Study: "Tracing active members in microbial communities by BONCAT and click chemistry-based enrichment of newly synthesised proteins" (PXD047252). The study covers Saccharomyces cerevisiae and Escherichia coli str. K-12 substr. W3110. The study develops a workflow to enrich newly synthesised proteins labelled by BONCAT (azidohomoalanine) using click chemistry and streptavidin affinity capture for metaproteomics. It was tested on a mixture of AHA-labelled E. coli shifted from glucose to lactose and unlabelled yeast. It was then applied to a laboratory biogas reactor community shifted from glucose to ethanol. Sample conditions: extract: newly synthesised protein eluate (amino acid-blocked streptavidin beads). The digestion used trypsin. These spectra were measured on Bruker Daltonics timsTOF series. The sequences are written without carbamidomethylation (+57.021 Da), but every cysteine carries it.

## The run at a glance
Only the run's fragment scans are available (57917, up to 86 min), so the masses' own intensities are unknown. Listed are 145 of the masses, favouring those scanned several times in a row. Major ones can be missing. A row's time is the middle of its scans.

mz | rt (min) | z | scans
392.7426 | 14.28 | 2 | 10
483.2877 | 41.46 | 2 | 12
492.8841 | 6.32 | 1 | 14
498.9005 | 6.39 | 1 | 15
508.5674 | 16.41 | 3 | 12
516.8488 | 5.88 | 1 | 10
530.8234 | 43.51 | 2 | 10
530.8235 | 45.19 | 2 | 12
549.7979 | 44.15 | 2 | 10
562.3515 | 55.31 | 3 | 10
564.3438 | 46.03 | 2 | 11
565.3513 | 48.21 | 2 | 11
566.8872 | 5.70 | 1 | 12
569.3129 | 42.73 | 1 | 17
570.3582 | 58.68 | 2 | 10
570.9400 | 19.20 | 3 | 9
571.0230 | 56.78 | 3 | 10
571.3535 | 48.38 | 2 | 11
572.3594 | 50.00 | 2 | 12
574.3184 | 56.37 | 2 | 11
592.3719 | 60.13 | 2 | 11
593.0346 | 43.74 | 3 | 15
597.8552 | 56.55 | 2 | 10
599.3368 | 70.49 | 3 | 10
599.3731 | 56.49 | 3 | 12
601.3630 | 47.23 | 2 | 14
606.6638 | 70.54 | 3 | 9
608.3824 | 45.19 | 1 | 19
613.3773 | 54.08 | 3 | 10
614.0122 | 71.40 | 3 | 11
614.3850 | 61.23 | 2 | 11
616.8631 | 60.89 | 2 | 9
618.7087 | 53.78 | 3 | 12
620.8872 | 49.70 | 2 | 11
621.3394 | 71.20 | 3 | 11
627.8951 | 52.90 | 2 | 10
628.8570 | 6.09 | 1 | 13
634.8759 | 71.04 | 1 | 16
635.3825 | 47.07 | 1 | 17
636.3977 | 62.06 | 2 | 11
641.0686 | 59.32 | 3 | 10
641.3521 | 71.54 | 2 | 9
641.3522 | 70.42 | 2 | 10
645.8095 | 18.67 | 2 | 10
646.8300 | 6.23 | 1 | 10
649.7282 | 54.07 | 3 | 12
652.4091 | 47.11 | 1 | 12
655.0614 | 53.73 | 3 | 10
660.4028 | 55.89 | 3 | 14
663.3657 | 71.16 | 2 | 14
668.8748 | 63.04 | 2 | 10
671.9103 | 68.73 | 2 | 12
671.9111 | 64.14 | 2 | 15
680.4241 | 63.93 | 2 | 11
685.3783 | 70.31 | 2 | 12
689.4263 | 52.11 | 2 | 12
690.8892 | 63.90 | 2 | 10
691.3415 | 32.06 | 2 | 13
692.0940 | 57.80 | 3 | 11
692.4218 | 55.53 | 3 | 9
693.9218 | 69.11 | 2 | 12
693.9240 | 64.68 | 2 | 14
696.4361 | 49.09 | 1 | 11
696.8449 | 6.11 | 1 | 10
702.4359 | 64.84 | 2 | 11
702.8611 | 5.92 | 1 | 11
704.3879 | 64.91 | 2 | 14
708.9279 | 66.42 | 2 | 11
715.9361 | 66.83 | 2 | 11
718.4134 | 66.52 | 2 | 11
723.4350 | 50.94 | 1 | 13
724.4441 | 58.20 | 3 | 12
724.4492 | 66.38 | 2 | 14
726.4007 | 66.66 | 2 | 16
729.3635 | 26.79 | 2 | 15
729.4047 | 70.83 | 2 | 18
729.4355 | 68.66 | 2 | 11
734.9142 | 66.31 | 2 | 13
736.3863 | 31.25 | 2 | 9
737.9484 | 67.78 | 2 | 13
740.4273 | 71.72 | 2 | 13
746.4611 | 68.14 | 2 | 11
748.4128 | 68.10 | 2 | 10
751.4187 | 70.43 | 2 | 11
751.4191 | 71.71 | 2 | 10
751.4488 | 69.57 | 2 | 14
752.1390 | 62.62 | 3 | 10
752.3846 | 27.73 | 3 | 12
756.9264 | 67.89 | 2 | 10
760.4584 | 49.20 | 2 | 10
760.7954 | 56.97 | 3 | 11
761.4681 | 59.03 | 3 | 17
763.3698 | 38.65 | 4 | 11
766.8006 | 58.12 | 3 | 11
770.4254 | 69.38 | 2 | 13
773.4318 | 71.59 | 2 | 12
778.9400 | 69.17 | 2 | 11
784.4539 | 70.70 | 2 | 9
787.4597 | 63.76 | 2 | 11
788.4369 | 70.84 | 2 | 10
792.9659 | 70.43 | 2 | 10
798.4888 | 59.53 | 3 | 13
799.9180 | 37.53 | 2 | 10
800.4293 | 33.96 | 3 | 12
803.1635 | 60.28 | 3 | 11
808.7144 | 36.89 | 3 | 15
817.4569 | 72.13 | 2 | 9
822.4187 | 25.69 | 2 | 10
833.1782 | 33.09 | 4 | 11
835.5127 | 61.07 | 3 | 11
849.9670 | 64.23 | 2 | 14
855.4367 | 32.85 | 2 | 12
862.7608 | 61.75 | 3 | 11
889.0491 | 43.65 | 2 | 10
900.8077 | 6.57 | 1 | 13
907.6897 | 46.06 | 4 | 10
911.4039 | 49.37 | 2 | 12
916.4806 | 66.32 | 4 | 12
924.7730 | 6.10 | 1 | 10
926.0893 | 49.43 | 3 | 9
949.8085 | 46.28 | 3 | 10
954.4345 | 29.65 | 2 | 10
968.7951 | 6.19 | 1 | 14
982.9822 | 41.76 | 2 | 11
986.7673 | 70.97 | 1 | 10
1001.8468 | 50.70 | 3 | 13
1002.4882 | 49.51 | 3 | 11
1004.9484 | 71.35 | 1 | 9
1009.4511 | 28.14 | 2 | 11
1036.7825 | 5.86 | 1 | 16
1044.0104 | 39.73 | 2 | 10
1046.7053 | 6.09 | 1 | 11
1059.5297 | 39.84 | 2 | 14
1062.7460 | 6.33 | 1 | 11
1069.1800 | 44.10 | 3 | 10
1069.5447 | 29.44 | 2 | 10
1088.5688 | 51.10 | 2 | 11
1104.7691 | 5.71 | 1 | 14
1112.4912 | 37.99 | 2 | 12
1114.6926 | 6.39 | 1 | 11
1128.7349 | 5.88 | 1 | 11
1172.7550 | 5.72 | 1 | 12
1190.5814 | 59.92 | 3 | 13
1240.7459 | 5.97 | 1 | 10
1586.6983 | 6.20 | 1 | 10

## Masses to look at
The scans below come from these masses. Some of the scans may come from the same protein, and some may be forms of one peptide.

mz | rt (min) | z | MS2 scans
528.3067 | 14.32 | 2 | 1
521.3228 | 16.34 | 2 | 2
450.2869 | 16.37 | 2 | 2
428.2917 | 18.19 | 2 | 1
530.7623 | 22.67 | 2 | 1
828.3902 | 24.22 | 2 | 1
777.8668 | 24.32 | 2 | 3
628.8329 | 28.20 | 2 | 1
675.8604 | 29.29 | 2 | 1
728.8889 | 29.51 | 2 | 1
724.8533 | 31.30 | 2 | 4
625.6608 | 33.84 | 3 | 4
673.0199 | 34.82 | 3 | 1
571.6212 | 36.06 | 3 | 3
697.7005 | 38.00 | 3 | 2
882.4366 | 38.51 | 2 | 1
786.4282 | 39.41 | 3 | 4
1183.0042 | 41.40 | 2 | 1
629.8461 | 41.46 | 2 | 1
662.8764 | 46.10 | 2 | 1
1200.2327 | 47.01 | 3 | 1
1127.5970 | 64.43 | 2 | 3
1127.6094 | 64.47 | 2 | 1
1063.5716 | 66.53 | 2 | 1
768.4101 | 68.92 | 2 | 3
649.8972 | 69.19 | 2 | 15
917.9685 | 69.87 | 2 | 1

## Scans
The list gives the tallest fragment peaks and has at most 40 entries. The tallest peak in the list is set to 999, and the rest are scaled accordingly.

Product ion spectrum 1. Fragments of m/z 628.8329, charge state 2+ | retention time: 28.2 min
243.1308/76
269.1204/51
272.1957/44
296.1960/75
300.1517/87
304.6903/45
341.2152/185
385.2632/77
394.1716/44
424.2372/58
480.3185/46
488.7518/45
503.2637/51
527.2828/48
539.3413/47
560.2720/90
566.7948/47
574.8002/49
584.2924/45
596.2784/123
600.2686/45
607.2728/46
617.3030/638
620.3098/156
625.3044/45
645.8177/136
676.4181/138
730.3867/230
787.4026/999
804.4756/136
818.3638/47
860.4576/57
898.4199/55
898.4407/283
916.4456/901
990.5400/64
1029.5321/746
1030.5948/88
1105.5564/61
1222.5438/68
Assigned peaks: 503.2637: y4; 560.2720: y5; 617.3030: y6; 730.3867: y7; 787.4026: y8; 916.4456: y9; 1029.5321: y10; 341.2152: b3; 527.2828: b5; 600.2686: y6-NH3; 300.1517: y6-H2O^2; 898.4407: y9-H2O; 620.3098: parent-NH3^2
Rank 1: NLIEGLGGEAQR
Probability correct: 99%

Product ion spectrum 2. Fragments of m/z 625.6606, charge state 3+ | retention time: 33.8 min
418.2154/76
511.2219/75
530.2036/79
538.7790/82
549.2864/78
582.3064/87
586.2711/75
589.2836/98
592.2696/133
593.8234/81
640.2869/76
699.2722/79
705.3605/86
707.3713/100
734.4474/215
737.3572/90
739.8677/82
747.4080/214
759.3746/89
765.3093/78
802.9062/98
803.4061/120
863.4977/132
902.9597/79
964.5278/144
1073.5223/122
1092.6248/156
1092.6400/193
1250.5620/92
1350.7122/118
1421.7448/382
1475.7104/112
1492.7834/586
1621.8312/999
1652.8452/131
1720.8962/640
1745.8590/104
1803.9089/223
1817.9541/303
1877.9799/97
Assigned peaks: 734.4474: y6; 863.4977: y7; 964.5278: y8; 1092.6248: y9; 1350.7122: y11; 1421.7448: y12; 1492.7834: y13; 1621.8312: y14; 1720.8962: y15; 1817.9541: y16; 802.9062: y14-NH3^2; 803.4061: y14-NH3^2+i
Rank 1: GPVEAAEEKTEFDVILK
Probability correct: 99%

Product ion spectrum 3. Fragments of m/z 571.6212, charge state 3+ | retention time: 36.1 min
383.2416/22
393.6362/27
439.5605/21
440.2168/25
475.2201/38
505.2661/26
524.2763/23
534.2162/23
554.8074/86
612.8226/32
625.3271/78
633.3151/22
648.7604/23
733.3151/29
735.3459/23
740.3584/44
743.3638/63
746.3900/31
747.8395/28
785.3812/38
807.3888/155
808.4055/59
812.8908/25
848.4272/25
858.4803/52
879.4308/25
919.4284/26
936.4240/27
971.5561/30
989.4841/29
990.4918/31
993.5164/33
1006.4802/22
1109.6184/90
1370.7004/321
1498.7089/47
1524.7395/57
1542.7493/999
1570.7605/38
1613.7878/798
Assigned peaks: 524.2763: y4; 625.3271: y5; 740.3584: y6; 505.2661: y8^2; 554.8074: y9^2; 1370.7004: y11; 743.3638: y12^2; 1542.7493: y13; 1613.7878: y14; 807.3888: y14^2; 879.4308: y7-NH3; 440.2168: y7-NH3^2; 1524.7395: y13-H2O
Rank 1: VAGDFDVLRDTFTTR
Probability correct: 99%

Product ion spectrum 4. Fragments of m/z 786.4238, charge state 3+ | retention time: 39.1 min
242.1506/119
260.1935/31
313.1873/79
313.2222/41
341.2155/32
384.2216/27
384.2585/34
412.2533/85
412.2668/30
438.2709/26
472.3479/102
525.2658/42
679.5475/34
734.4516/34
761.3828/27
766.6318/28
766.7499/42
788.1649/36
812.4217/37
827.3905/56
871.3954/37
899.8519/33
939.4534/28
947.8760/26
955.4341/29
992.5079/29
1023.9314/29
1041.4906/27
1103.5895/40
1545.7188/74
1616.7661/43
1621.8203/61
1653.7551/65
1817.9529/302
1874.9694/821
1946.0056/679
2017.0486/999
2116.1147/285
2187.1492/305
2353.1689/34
Compared with scan 2, the neutral mass is about 482.29 Da heavier. Shared peaks include that scan's y6, y14 and y16.
Assigned peaks: 260.1935: y2; 472.3479: y4; 734.4516: y6; 1621.8203: y14; 1817.9529: y16; 1874.9694: y17; 1946.0056: y18; 2017.0486: y19; 2116.1147: y20; 2187.1492: y21; 242.1506: b3; 341.2155: b4; 412.2533: b5; 812.4217: b17^2; 313.2222: a4; 384.2585: a5; 313.1873: int. AVAA
Rank 1: AVAVAAGPVEAAEEKTEFDVILK
Probability correct: 90%

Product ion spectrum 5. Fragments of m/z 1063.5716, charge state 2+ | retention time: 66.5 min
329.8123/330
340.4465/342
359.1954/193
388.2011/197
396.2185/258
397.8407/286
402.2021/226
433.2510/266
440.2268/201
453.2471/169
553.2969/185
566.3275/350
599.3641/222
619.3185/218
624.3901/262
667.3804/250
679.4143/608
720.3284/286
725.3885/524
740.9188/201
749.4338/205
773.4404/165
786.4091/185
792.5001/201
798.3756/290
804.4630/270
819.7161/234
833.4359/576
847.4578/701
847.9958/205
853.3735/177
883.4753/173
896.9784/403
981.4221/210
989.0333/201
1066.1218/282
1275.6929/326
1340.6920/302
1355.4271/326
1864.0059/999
Assigned peaks: 433.2510: y4; 619.3185: y6; 833.4359: y8; 453.2471: b5; 566.3275: b6; 679.4143: b7; 792.5001: b8; 1864.0059: b19; 1275.6929: b13-H2O
Rank 1: GQVPALLLDDGTLLTEGVAIM
Probability correct: 90%

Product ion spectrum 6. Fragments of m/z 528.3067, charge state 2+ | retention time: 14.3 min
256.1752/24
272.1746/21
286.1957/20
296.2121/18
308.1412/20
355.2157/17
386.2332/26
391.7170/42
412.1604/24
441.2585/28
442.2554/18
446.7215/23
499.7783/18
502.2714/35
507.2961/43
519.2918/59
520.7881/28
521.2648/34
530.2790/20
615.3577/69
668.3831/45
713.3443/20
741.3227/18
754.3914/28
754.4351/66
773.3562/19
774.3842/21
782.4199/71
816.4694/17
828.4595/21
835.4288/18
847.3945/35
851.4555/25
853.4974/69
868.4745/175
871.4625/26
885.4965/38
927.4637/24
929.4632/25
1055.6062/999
Assigned peaks: 502.2714: y4; 615.3577: y5; 386.2332: y6^2; 885.4965: y7; 441.2585: b4; 668.3831: b6; 782.4199: b7; 391.7170: b7^2; 256.1752: y2-H2O; 754.4351: y6-NH3; 868.4745: y7-NH3; 1055.6062: parent
Rank 1: AVNRINNVR
Probability correct: 99%

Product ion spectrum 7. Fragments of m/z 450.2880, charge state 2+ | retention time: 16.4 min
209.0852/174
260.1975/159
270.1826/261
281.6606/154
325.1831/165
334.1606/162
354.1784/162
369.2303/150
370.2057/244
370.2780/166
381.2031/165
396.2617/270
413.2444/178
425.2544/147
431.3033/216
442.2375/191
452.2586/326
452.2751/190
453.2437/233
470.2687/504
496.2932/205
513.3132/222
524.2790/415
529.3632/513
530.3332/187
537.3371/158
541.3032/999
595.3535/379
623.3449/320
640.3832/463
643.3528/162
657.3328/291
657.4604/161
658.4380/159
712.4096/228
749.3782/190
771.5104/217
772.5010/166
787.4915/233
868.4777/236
Assigned peaks: 260.1975: y2; 529.3632: y5; 657.4604: y6; 771.5104: y7; 470.2687: b5; 541.3032: b6; 640.3832: b7; 354.1784: b4-NH3; 452.2586: b5-H2O; 453.2437: b5-NH3; 524.2790: b6-NH3; 623.3449: b7-NH3; 513.3132: a6; 413.2444: int. ANKV
Rank 1: GANKVAVIK
Probability correct: 99%

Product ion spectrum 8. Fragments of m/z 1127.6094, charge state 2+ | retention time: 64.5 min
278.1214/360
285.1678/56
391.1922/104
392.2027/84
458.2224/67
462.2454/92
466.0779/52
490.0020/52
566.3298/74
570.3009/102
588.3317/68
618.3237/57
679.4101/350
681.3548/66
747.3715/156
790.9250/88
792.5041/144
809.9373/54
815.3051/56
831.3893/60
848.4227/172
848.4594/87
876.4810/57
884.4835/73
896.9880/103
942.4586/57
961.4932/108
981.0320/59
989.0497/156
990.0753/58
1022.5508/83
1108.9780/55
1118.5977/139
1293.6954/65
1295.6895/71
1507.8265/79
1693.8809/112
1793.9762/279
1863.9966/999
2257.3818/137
Compared with scan 5, this peptide measures about 128.08 Da heavier. The peaks in common include that scan's b6, b7, b8 and b19. Moved by the same mass: scan 5's y8 to 961.4932 (y9 here).
Assigned peaks: 278.1214: y2; 462.2454: y4; 618.3237: y6; 747.3715: y7; 848.4227: y8; 961.4932: y9; 566.3298: b6; 679.4101: b7; 792.5041: b8; 1022.5508: b10; 1293.6954: b13; 1507.8265: b15; 1693.8809: b17; 1863.9966: b19; 831.3893: y8-NH3; 1118.5977: parent-H2O^2
Rank 1: GQVPALLLDDGTLLTEGVAIMQ
Probability correct: 90%

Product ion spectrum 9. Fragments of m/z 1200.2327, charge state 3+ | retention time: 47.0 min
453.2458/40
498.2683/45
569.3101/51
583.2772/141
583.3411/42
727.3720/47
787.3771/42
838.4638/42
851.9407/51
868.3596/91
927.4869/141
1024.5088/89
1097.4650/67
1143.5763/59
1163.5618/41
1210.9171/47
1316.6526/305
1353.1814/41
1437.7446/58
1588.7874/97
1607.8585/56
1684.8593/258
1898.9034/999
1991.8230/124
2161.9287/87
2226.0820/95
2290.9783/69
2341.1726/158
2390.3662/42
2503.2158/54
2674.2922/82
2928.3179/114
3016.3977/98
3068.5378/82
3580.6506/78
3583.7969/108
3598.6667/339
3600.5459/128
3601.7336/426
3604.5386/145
Assigned peaks: 868.3596: y7; 1097.4650: y9; 1991.8230: y17; 2161.9287: y19; 2290.9783: y20; 583.3411: b5; 838.4638: b8; 1437.7446: b14; 1607.8585: b16; 3598.6667: parent
Rank 1: IINEISPAANTALEGLYQSGDALCTQCEAEGFR
Probability correct: 60%
Likely co-fragmented peptide: GGVNVAAGTGISNYINTIPVEEQPEYPGNLELER, charge 3, m/z 1200.93; its peaks: 498.2683: b6; 727.3720: b9; 927.4869: y8; 1316.6526: y11; 1898.9034: y16; 2503.2158: y21; 2674.2922: b26

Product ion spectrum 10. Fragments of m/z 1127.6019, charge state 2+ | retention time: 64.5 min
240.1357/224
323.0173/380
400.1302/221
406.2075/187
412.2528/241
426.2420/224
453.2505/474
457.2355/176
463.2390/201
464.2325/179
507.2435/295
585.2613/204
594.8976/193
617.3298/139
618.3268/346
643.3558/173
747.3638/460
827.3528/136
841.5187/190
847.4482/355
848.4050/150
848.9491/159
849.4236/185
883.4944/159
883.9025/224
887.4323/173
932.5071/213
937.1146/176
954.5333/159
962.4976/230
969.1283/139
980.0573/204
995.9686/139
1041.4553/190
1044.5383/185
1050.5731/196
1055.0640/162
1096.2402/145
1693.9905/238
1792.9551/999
Same precursor as scan 8 and at about the same time. Recurring here: scan 8's y6, y7 and y8.
Assigned peaks: 618.3268: y6; 747.3638: y7; 848.4050: y8; 453.2505: b5; 1792.9551: b18
Rank 1: GQVPALLLDDGTLLTEGVAIMQ
Probability correct: 60%

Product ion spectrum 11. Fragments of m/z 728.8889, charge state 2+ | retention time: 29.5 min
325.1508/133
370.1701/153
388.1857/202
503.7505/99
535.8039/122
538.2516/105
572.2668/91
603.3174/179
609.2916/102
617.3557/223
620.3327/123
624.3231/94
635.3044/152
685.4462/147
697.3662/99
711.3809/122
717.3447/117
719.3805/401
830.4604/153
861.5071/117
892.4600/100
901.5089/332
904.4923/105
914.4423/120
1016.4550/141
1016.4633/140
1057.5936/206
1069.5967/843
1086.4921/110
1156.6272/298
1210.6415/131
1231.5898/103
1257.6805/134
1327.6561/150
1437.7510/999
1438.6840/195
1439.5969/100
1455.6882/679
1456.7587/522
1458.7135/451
Assigned peaks: 617.3557: y5; 830.4604: y7; 901.5089: y8; 1069.5967: y10; 1156.6272: y11; 1257.6805: y12; 388.1857: b4; 620.3327: y12-H2O^2; 370.1701: b4-H2O; 538.2516: b6-H2O; 609.2916: b7-H2O
Rank 1: QATSPAANVLETVR
Probability correct: 90%

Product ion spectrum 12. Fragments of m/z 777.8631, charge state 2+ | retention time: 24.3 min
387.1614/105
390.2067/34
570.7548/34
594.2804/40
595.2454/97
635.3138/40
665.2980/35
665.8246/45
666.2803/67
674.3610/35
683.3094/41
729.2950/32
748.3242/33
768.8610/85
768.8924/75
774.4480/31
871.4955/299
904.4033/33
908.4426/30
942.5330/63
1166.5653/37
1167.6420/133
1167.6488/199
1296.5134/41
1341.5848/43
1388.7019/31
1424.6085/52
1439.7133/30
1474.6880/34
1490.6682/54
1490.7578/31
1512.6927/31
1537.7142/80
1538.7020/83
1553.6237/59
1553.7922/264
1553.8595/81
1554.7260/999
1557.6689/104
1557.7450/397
Assigned peaks: 1166.5653: y9; 1439.7133: y12; 729.2950: b7-H2O; 768.8610: parent-H2O^2; 1554.7260: parent
Rank 1: DTATDKDYLDIER
Probability correct: 50%

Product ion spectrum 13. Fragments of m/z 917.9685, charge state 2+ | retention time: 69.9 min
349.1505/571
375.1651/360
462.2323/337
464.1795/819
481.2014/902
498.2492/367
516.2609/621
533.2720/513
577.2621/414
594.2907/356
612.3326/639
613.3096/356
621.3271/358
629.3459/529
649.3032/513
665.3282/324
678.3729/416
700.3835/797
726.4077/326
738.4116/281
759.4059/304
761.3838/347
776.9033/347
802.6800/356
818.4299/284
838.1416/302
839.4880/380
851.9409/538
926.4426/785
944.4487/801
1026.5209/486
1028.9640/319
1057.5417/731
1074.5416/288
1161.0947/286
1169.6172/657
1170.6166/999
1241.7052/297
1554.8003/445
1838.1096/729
Assigned peaks: 481.2014: y4; 594.2907: y5; 665.3282: y6; 516.2609: b5; 629.3459: b6; 700.3835: b7; 944.4487: b9; 1057.5417: b10; 1170.6166: b11; 464.1795: y4-NH3; 577.2621: y5-NH3; 761.3838: y7-NH3; 498.2492: b5-H2O; 926.4426: b9-H2O; 349.1505: int. YNA; 462.2323: int. AIYN
Rank 1: TLATELADELLAIYNAN
Probability correct: 99%

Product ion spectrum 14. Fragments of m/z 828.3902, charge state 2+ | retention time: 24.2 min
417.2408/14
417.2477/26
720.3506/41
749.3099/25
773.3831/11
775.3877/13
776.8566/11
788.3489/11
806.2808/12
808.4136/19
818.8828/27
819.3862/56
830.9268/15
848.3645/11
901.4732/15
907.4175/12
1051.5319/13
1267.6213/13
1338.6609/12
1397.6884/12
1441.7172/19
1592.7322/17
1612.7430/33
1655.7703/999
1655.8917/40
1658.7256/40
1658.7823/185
Assigned peaks: 417.2477: y3; 808.4136: y6; 1051.5319: y8; 1267.6213: y10; 1338.6609: y11; 720.3506: y12^2; 848.3645: b8; 819.3862: parent-H2O^2; 1655.7703: parent
Rank 1: TDTATDKDYLDIER
Probability correct: 90%

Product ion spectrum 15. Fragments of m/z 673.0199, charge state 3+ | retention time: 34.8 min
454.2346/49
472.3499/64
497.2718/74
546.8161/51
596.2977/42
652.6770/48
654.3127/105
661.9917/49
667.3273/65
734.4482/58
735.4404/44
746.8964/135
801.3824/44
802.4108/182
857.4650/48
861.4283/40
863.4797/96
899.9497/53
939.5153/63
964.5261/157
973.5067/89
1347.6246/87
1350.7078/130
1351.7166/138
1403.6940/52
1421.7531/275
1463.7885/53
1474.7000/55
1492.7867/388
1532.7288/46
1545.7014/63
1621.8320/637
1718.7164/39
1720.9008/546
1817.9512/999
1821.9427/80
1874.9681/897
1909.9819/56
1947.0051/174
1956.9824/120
Against scan 2, the neutral mass is about 142.08 Da heavier. Recurring here: that scan's y7, y8, y11, y12, y13, y14, y15 and y16.
Assigned peaks: 472.3499: y4; 734.4482: y6; 863.4797: y7; 964.5261: y8; 546.8161: y9^2; 1350.7078: y11; 1421.7531: y12; 1492.7867: y13; 746.8964: y13^2; 1621.8320: y14; 1720.9008: y15; 1817.9512: y16; 1874.9681: y17; 973.5067: y18^2; 596.2977: b7; 1545.7014: b15; 802.4108: y14-H2O^2; 1351.7166: y11+i
Rank 1: AAGPVEAAEEKTEFDVILK
Probability correct: 99%

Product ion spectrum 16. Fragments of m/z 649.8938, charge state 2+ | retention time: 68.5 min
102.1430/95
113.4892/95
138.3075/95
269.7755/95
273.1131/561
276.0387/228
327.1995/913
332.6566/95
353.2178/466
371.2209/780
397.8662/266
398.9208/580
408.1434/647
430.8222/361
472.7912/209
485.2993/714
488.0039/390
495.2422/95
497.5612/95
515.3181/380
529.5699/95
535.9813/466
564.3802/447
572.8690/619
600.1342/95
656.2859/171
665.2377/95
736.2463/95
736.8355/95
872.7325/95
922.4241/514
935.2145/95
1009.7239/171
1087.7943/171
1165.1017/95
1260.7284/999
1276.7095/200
Assigned peaks: -
Rank 1: no confident match

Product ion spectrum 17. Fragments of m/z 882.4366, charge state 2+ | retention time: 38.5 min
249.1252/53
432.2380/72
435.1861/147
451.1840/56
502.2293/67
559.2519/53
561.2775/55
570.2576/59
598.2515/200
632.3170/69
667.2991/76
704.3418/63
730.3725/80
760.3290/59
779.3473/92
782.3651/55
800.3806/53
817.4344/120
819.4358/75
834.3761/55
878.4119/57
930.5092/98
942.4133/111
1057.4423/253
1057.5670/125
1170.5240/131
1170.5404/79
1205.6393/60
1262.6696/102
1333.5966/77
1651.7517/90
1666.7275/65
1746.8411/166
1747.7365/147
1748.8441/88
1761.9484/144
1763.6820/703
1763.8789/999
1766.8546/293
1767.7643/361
Assigned peaks: 704.3418: y6; 817.4344: y7; 930.5092: y8; 1205.6393: y10; 1262.6696: y11; 502.2293: b6; 559.2519: b7; 834.3761: b9; 1763.8789: parent
Rank 1: SGSAAQGFQLLDEAELK
Probability correct: 90%

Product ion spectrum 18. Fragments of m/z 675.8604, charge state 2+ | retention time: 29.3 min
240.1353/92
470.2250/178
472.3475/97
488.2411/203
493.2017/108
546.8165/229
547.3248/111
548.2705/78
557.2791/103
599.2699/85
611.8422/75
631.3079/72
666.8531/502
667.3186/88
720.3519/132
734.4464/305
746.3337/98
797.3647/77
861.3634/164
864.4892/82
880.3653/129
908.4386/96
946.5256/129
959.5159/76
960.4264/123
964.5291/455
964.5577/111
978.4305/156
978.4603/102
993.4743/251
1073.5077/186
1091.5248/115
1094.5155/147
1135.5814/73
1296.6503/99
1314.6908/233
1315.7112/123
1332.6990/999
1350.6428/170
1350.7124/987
Compared with scan 15, the neutral mass is about 666.33 Da lighter. The peaks in common include that scan's y4, y6, y8 and y9^2.
Assigned peaks: 472.3475: y4; 734.4464: y6; 964.5291: y8; 546.8165: y9^2; 488.2411: b4; 978.4305: b8; 1091.5248: b9; 946.5256: y8-H2O; 470.2250: b4-H2O; 599.2699: b5-H2O; 746.3337: b6-H2O; 861.3634: b7-H2O; 960.4264: b8-H2O; 1073.5077: b9-H2O; 666.8531: parent-H2O^2; 1350.7124: parent
Rank 1: EEKTEFDVILK
Probability correct: 99%

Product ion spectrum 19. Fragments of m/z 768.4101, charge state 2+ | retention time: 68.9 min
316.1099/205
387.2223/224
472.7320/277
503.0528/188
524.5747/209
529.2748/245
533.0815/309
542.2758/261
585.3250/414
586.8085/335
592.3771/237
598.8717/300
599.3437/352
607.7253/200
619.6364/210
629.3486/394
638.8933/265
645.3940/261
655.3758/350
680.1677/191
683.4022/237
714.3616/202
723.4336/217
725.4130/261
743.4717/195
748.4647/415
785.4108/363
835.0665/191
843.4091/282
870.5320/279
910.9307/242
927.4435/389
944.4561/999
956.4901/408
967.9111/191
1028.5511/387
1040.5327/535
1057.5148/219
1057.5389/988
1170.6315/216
Against scan 13, this peptide measures about 299.12 Da lighter. The peaks in common include scan 13's b6, b9, b10 and b11.
Assigned peaks: 592.3771: y5; 387.2223: b4; 629.3486: b6; 944.4561: b9; 1057.5389: b10; 1170.6315: b11
Rank 1: TLATELADELLAIY
Probability correct: 80%

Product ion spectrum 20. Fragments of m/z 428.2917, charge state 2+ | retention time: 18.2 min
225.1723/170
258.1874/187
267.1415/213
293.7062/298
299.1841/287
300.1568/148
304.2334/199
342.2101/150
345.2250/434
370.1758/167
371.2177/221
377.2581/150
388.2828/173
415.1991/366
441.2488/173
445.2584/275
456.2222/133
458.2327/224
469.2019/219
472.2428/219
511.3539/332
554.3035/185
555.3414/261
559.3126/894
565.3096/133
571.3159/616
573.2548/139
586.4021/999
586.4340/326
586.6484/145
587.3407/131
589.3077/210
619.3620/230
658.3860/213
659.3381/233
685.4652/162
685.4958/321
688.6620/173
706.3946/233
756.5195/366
Assigned peaks: 345.2250: y3; 586.4021: y5; 293.7062: y5^2; 685.4652: y6; 756.5195: y7; 511.3539: b5
Rank 1: VAVIKAVR
Probability correct: 45%

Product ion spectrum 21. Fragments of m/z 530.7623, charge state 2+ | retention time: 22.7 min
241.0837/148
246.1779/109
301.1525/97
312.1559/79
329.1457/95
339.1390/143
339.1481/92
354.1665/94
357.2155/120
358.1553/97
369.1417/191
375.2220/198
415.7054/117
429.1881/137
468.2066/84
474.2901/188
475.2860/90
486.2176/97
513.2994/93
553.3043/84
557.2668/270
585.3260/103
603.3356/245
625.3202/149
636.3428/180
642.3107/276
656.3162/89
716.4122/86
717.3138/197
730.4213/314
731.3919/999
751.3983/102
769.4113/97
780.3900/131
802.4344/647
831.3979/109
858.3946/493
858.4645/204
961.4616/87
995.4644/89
Assigned peaks: 246.1779: y2; 375.2220: y3; 474.2901: y4; 603.3356: y5; 731.3919: y7; 802.4344: y8; 357.2155: y3-H2O; 585.3260: y5-H2O; 241.0837: b2-H2O; 369.1417: b4-H2O; 329.1457: int. EAGA
Rank 1: EEAGAEVEVK
Probability correct: 99%

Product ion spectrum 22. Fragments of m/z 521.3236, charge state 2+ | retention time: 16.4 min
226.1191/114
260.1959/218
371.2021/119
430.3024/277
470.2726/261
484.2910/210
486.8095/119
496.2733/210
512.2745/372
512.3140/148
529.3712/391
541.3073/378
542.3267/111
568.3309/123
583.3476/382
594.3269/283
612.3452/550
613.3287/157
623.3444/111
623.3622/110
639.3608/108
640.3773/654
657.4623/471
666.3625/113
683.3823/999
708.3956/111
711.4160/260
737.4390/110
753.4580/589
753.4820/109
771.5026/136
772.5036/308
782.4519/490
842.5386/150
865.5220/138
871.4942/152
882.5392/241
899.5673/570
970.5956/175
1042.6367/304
Compared with scan 7, this peptide measures about 142.07 Da heavier. Shared peaks include that scan's y2, y5, y6 and y7. Moved by the same mass: that scan's b5 to 612.3452 (b7 here), b6 to 683.3823 (b8 here), b7 to 782.4519 (b9 here).
Assigned peaks: 260.1959: y2; 430.3024: y4; 529.3712: y5; 657.4623: y6; 771.5026: y7; 842.5386: y8; 899.5673: y9; 970.5956: y10; 612.3452: b7; 683.3823: b8; 782.4519: b9; 882.5392: y9-NH3; 594.3269: b7-H2O; 666.3625: b8-NH3; 512.3140: parent-H2O^2; 371.2021: int. GANK
Rank 1: AAGANKVAVIK
Probability correct: 99%

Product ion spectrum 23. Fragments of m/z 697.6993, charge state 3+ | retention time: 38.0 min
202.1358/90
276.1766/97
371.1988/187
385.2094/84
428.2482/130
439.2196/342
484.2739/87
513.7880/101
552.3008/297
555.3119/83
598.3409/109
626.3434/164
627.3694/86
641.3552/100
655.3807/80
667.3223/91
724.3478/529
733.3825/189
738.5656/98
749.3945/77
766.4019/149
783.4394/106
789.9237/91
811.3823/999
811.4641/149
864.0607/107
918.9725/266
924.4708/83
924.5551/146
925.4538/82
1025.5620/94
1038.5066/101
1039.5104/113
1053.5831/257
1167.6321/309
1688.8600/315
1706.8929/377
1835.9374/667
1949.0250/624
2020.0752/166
Assigned peaks: 439.2196: y3; 552.3008: y4; 667.3223: y5; 724.3478: y6; 811.3823: y7; 924.4708: y8; 1038.5066: y9; 733.3825: y13^2; 789.9237: y14^2; 1706.8929: y15; 1835.9374: y16; 1949.0250: y17; 2020.0752: y18; 385.2094: b4; 626.3434: b6; 811.4641: b8; 924.5551: b9; 1053.5831: b10; 1167.6321: b11; 1688.8600: y15-H2O; 428.2482: int. KGLE; 484.2739: int. LEQL; 1039.5104: y9+i
Rank 1: AALEQLKGLENLSGDLYEK
Probability correct: 99%

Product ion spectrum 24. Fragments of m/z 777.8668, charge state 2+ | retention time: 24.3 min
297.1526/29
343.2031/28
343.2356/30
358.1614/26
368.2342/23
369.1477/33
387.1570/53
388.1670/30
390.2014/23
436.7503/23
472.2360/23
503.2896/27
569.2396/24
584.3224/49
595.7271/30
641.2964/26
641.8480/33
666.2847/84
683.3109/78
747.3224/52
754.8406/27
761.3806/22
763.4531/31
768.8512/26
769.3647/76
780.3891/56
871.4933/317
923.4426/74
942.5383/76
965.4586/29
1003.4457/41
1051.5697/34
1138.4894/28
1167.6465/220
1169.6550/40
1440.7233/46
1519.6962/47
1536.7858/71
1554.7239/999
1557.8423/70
Assigned peaks: 923.4426: y7; 747.3224: b7; 1138.4894: b10; 768.8512: parent-H2O^2; 769.3647: parent-NH3^2; 1554.7239: parent
Rank 1: DTATDKDYLDIER
Probability correct: 55%

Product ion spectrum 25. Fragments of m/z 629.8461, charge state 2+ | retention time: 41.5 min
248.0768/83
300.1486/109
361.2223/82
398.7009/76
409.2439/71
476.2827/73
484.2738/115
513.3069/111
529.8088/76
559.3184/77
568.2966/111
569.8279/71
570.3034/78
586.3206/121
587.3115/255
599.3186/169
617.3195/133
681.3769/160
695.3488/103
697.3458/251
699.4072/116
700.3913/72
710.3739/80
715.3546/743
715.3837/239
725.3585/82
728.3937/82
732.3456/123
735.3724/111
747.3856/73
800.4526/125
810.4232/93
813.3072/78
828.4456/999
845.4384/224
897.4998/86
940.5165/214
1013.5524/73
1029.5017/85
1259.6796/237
Assigned peaks: 617.3195: y4; 732.3456: y5; 845.4384: y6; 828.4456: b7
Rank 1: TKLALDWQQR
Probability correct: 60%

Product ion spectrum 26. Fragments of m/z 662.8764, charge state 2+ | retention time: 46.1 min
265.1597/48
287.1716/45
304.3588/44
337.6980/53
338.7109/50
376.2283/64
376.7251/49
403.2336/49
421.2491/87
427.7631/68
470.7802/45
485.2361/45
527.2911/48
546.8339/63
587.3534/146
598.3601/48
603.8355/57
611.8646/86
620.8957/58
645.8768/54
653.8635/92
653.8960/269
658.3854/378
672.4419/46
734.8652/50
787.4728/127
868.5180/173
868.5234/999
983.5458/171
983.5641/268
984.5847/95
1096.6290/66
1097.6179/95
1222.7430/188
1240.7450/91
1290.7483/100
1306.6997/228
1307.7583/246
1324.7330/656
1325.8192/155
Assigned peaks: 403.2336: y3; 587.3534: y5; 658.3854: y6; 868.5234: y8; 983.5458: y9; 1096.6290: y10; 653.8635: parent-H2O^2
Rank 1: DIIDPIAIAEVR
Probability correct: 99%

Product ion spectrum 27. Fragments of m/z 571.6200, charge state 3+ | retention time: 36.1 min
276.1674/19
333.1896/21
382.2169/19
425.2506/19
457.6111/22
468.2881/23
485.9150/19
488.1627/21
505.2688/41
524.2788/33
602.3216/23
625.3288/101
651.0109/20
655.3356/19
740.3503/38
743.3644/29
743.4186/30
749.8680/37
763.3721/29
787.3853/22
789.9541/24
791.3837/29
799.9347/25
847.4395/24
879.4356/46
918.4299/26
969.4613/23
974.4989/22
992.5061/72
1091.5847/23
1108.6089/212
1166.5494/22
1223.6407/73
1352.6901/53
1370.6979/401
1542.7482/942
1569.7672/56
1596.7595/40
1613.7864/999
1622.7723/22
The same precursor as scan 3 and at about the same time. Recurring here: scan 3's y4, y5, y6, y8^2, y11, y12^2, y13 and y14.
Assigned peaks: 276.1674: y2; 524.2788: y4; 625.3288: y5; 740.3503: y6; 505.2688: y8^2; 1108.6089: y9; 1223.6407: y10; 1370.6979: y11; 743.3644: y12^2; 1542.7482: y13; 1613.7864: y14; 879.4356: y7-NH3; 992.5061: y8-NH3; 1091.5847: y9-NH3; 1352.6901: y11-H2O; 763.3721: y13-NH3^2; 1596.7595: y14-NH3
Rank 1: VAGDFDVLRDTFTTR
Probability correct: 99%

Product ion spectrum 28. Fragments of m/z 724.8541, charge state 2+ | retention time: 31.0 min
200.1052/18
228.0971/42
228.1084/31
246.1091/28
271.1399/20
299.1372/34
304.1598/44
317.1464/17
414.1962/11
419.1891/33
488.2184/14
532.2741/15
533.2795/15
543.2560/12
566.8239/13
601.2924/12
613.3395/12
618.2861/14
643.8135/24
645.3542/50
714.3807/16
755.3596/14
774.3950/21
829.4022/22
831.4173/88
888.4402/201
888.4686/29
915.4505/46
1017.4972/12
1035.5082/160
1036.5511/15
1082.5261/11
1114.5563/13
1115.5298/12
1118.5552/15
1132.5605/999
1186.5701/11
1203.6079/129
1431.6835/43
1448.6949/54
Assigned peaks: -
Rank 1: no reliable match

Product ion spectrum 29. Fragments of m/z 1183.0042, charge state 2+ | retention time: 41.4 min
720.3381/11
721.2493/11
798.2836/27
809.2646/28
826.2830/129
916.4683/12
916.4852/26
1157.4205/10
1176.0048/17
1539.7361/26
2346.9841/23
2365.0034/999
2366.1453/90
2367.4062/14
Assigned peaks: 720.3381: y6; 916.4683: y8; 1539.7361: y13; 826.2830: b7; 1157.4205: b10; 798.2836: a7; 2365.0034: parent
Rank 1: YDSGCGWPSFYEPVSEESIR
Probability correct: 60%

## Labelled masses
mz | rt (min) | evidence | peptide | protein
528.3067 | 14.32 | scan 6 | AVNRINNVR | pepN
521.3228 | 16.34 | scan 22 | AAGANKVAVIK | rplL
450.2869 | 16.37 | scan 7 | GANKVAVIK | rplL
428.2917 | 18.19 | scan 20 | VAVIKAVR (only a guess) | rplL, if the peptide is right
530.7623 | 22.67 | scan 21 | EEAGAEVEVK | rplL
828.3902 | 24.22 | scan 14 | TDTATDKDYLDIER | pepN
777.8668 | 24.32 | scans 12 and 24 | DTATDKDYLDIER (uncertain) | pepN, if the peptide is right
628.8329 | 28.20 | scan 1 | NLIEGLGGEAQR | rdgC
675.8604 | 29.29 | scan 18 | EEKTEFDVILK | rplL
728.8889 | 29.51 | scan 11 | QATSPAANVLETVR | pepN
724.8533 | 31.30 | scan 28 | unknown | -
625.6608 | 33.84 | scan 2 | GPVEAAEEKTEFDVILK | rplL
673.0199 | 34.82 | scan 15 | AAGPVEAAEEKTEFDVILK | rplL
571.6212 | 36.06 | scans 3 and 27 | VAGDFDVLRDTFTTR | pepN
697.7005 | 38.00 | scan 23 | AALEQLKGLENLSGDLYEK | pepN
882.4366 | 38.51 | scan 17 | SGSAAQGFQLLDEAELK | rdgC
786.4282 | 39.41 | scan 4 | AVAVAAGPVEAAEEKTEFDVILK | rplL
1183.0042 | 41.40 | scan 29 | YDSGCGWPSFYEPVSEESIR (uncertain) | msrB, if the peptide is right
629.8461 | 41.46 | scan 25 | TKLALDWQQR (uncertain) | rdgC, if the peptide is right
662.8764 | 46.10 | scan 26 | DIIDPIAIAEVR | pepN
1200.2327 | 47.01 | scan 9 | IINEISPAANTALEGLYQSGDALCTQCEAEGFR (uncertain) | pepN, if the peptide is right
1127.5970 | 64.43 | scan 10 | GQVPALLLDDGTLLTEGVAIMQ (uncertain) | gstA, if the peptide is right
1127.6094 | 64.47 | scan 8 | GQVPALLLDDGTLLTEGVAIMQ | gstA
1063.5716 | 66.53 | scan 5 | GQVPALLLDDGTLLTEGVAIM | gstA
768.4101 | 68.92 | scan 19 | TLATELADELLAIY (uncertain) | pepN, if the peptide is right
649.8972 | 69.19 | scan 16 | unknown | -
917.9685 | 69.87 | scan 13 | TLATELADELLAIYNAN | pepN

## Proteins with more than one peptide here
- Scans 1 and 17: 2 peptides of Recombination-associated protein RdgC (rdgC, Q8XEA1). These scans cover residues 182-198 and 292-303 of its 303 residues. Scan 25 may belong here too.
- Scans 2, 4, 7, 15, 18, 21 and 22: 7 peptides of Large ribosomal subunit protein bL12 (rplL, P0A7K4). These scans cover residues 38-71 and 112-121 of its 121 residues. Scan 20 may belong here too.
- Scans 3, 6, 11, 13, 14, 23, 26 and 27: 7 peptides of Aminopeptidase N (pepN, P04825). These scans cover residues 190-204, 280-293, 338-346, 630-641, 647-663, 753-766 and 846-864 of its 870 residues. Scans 9, 12, 19 and 24 may belong here too.
- Scans 5 and 8: 2 peptides of Glutathione S-transferase GstA (gstA, P0A9D3). These scans cover residues 50-71 of its 201 residues. Scan 10 may belong here too.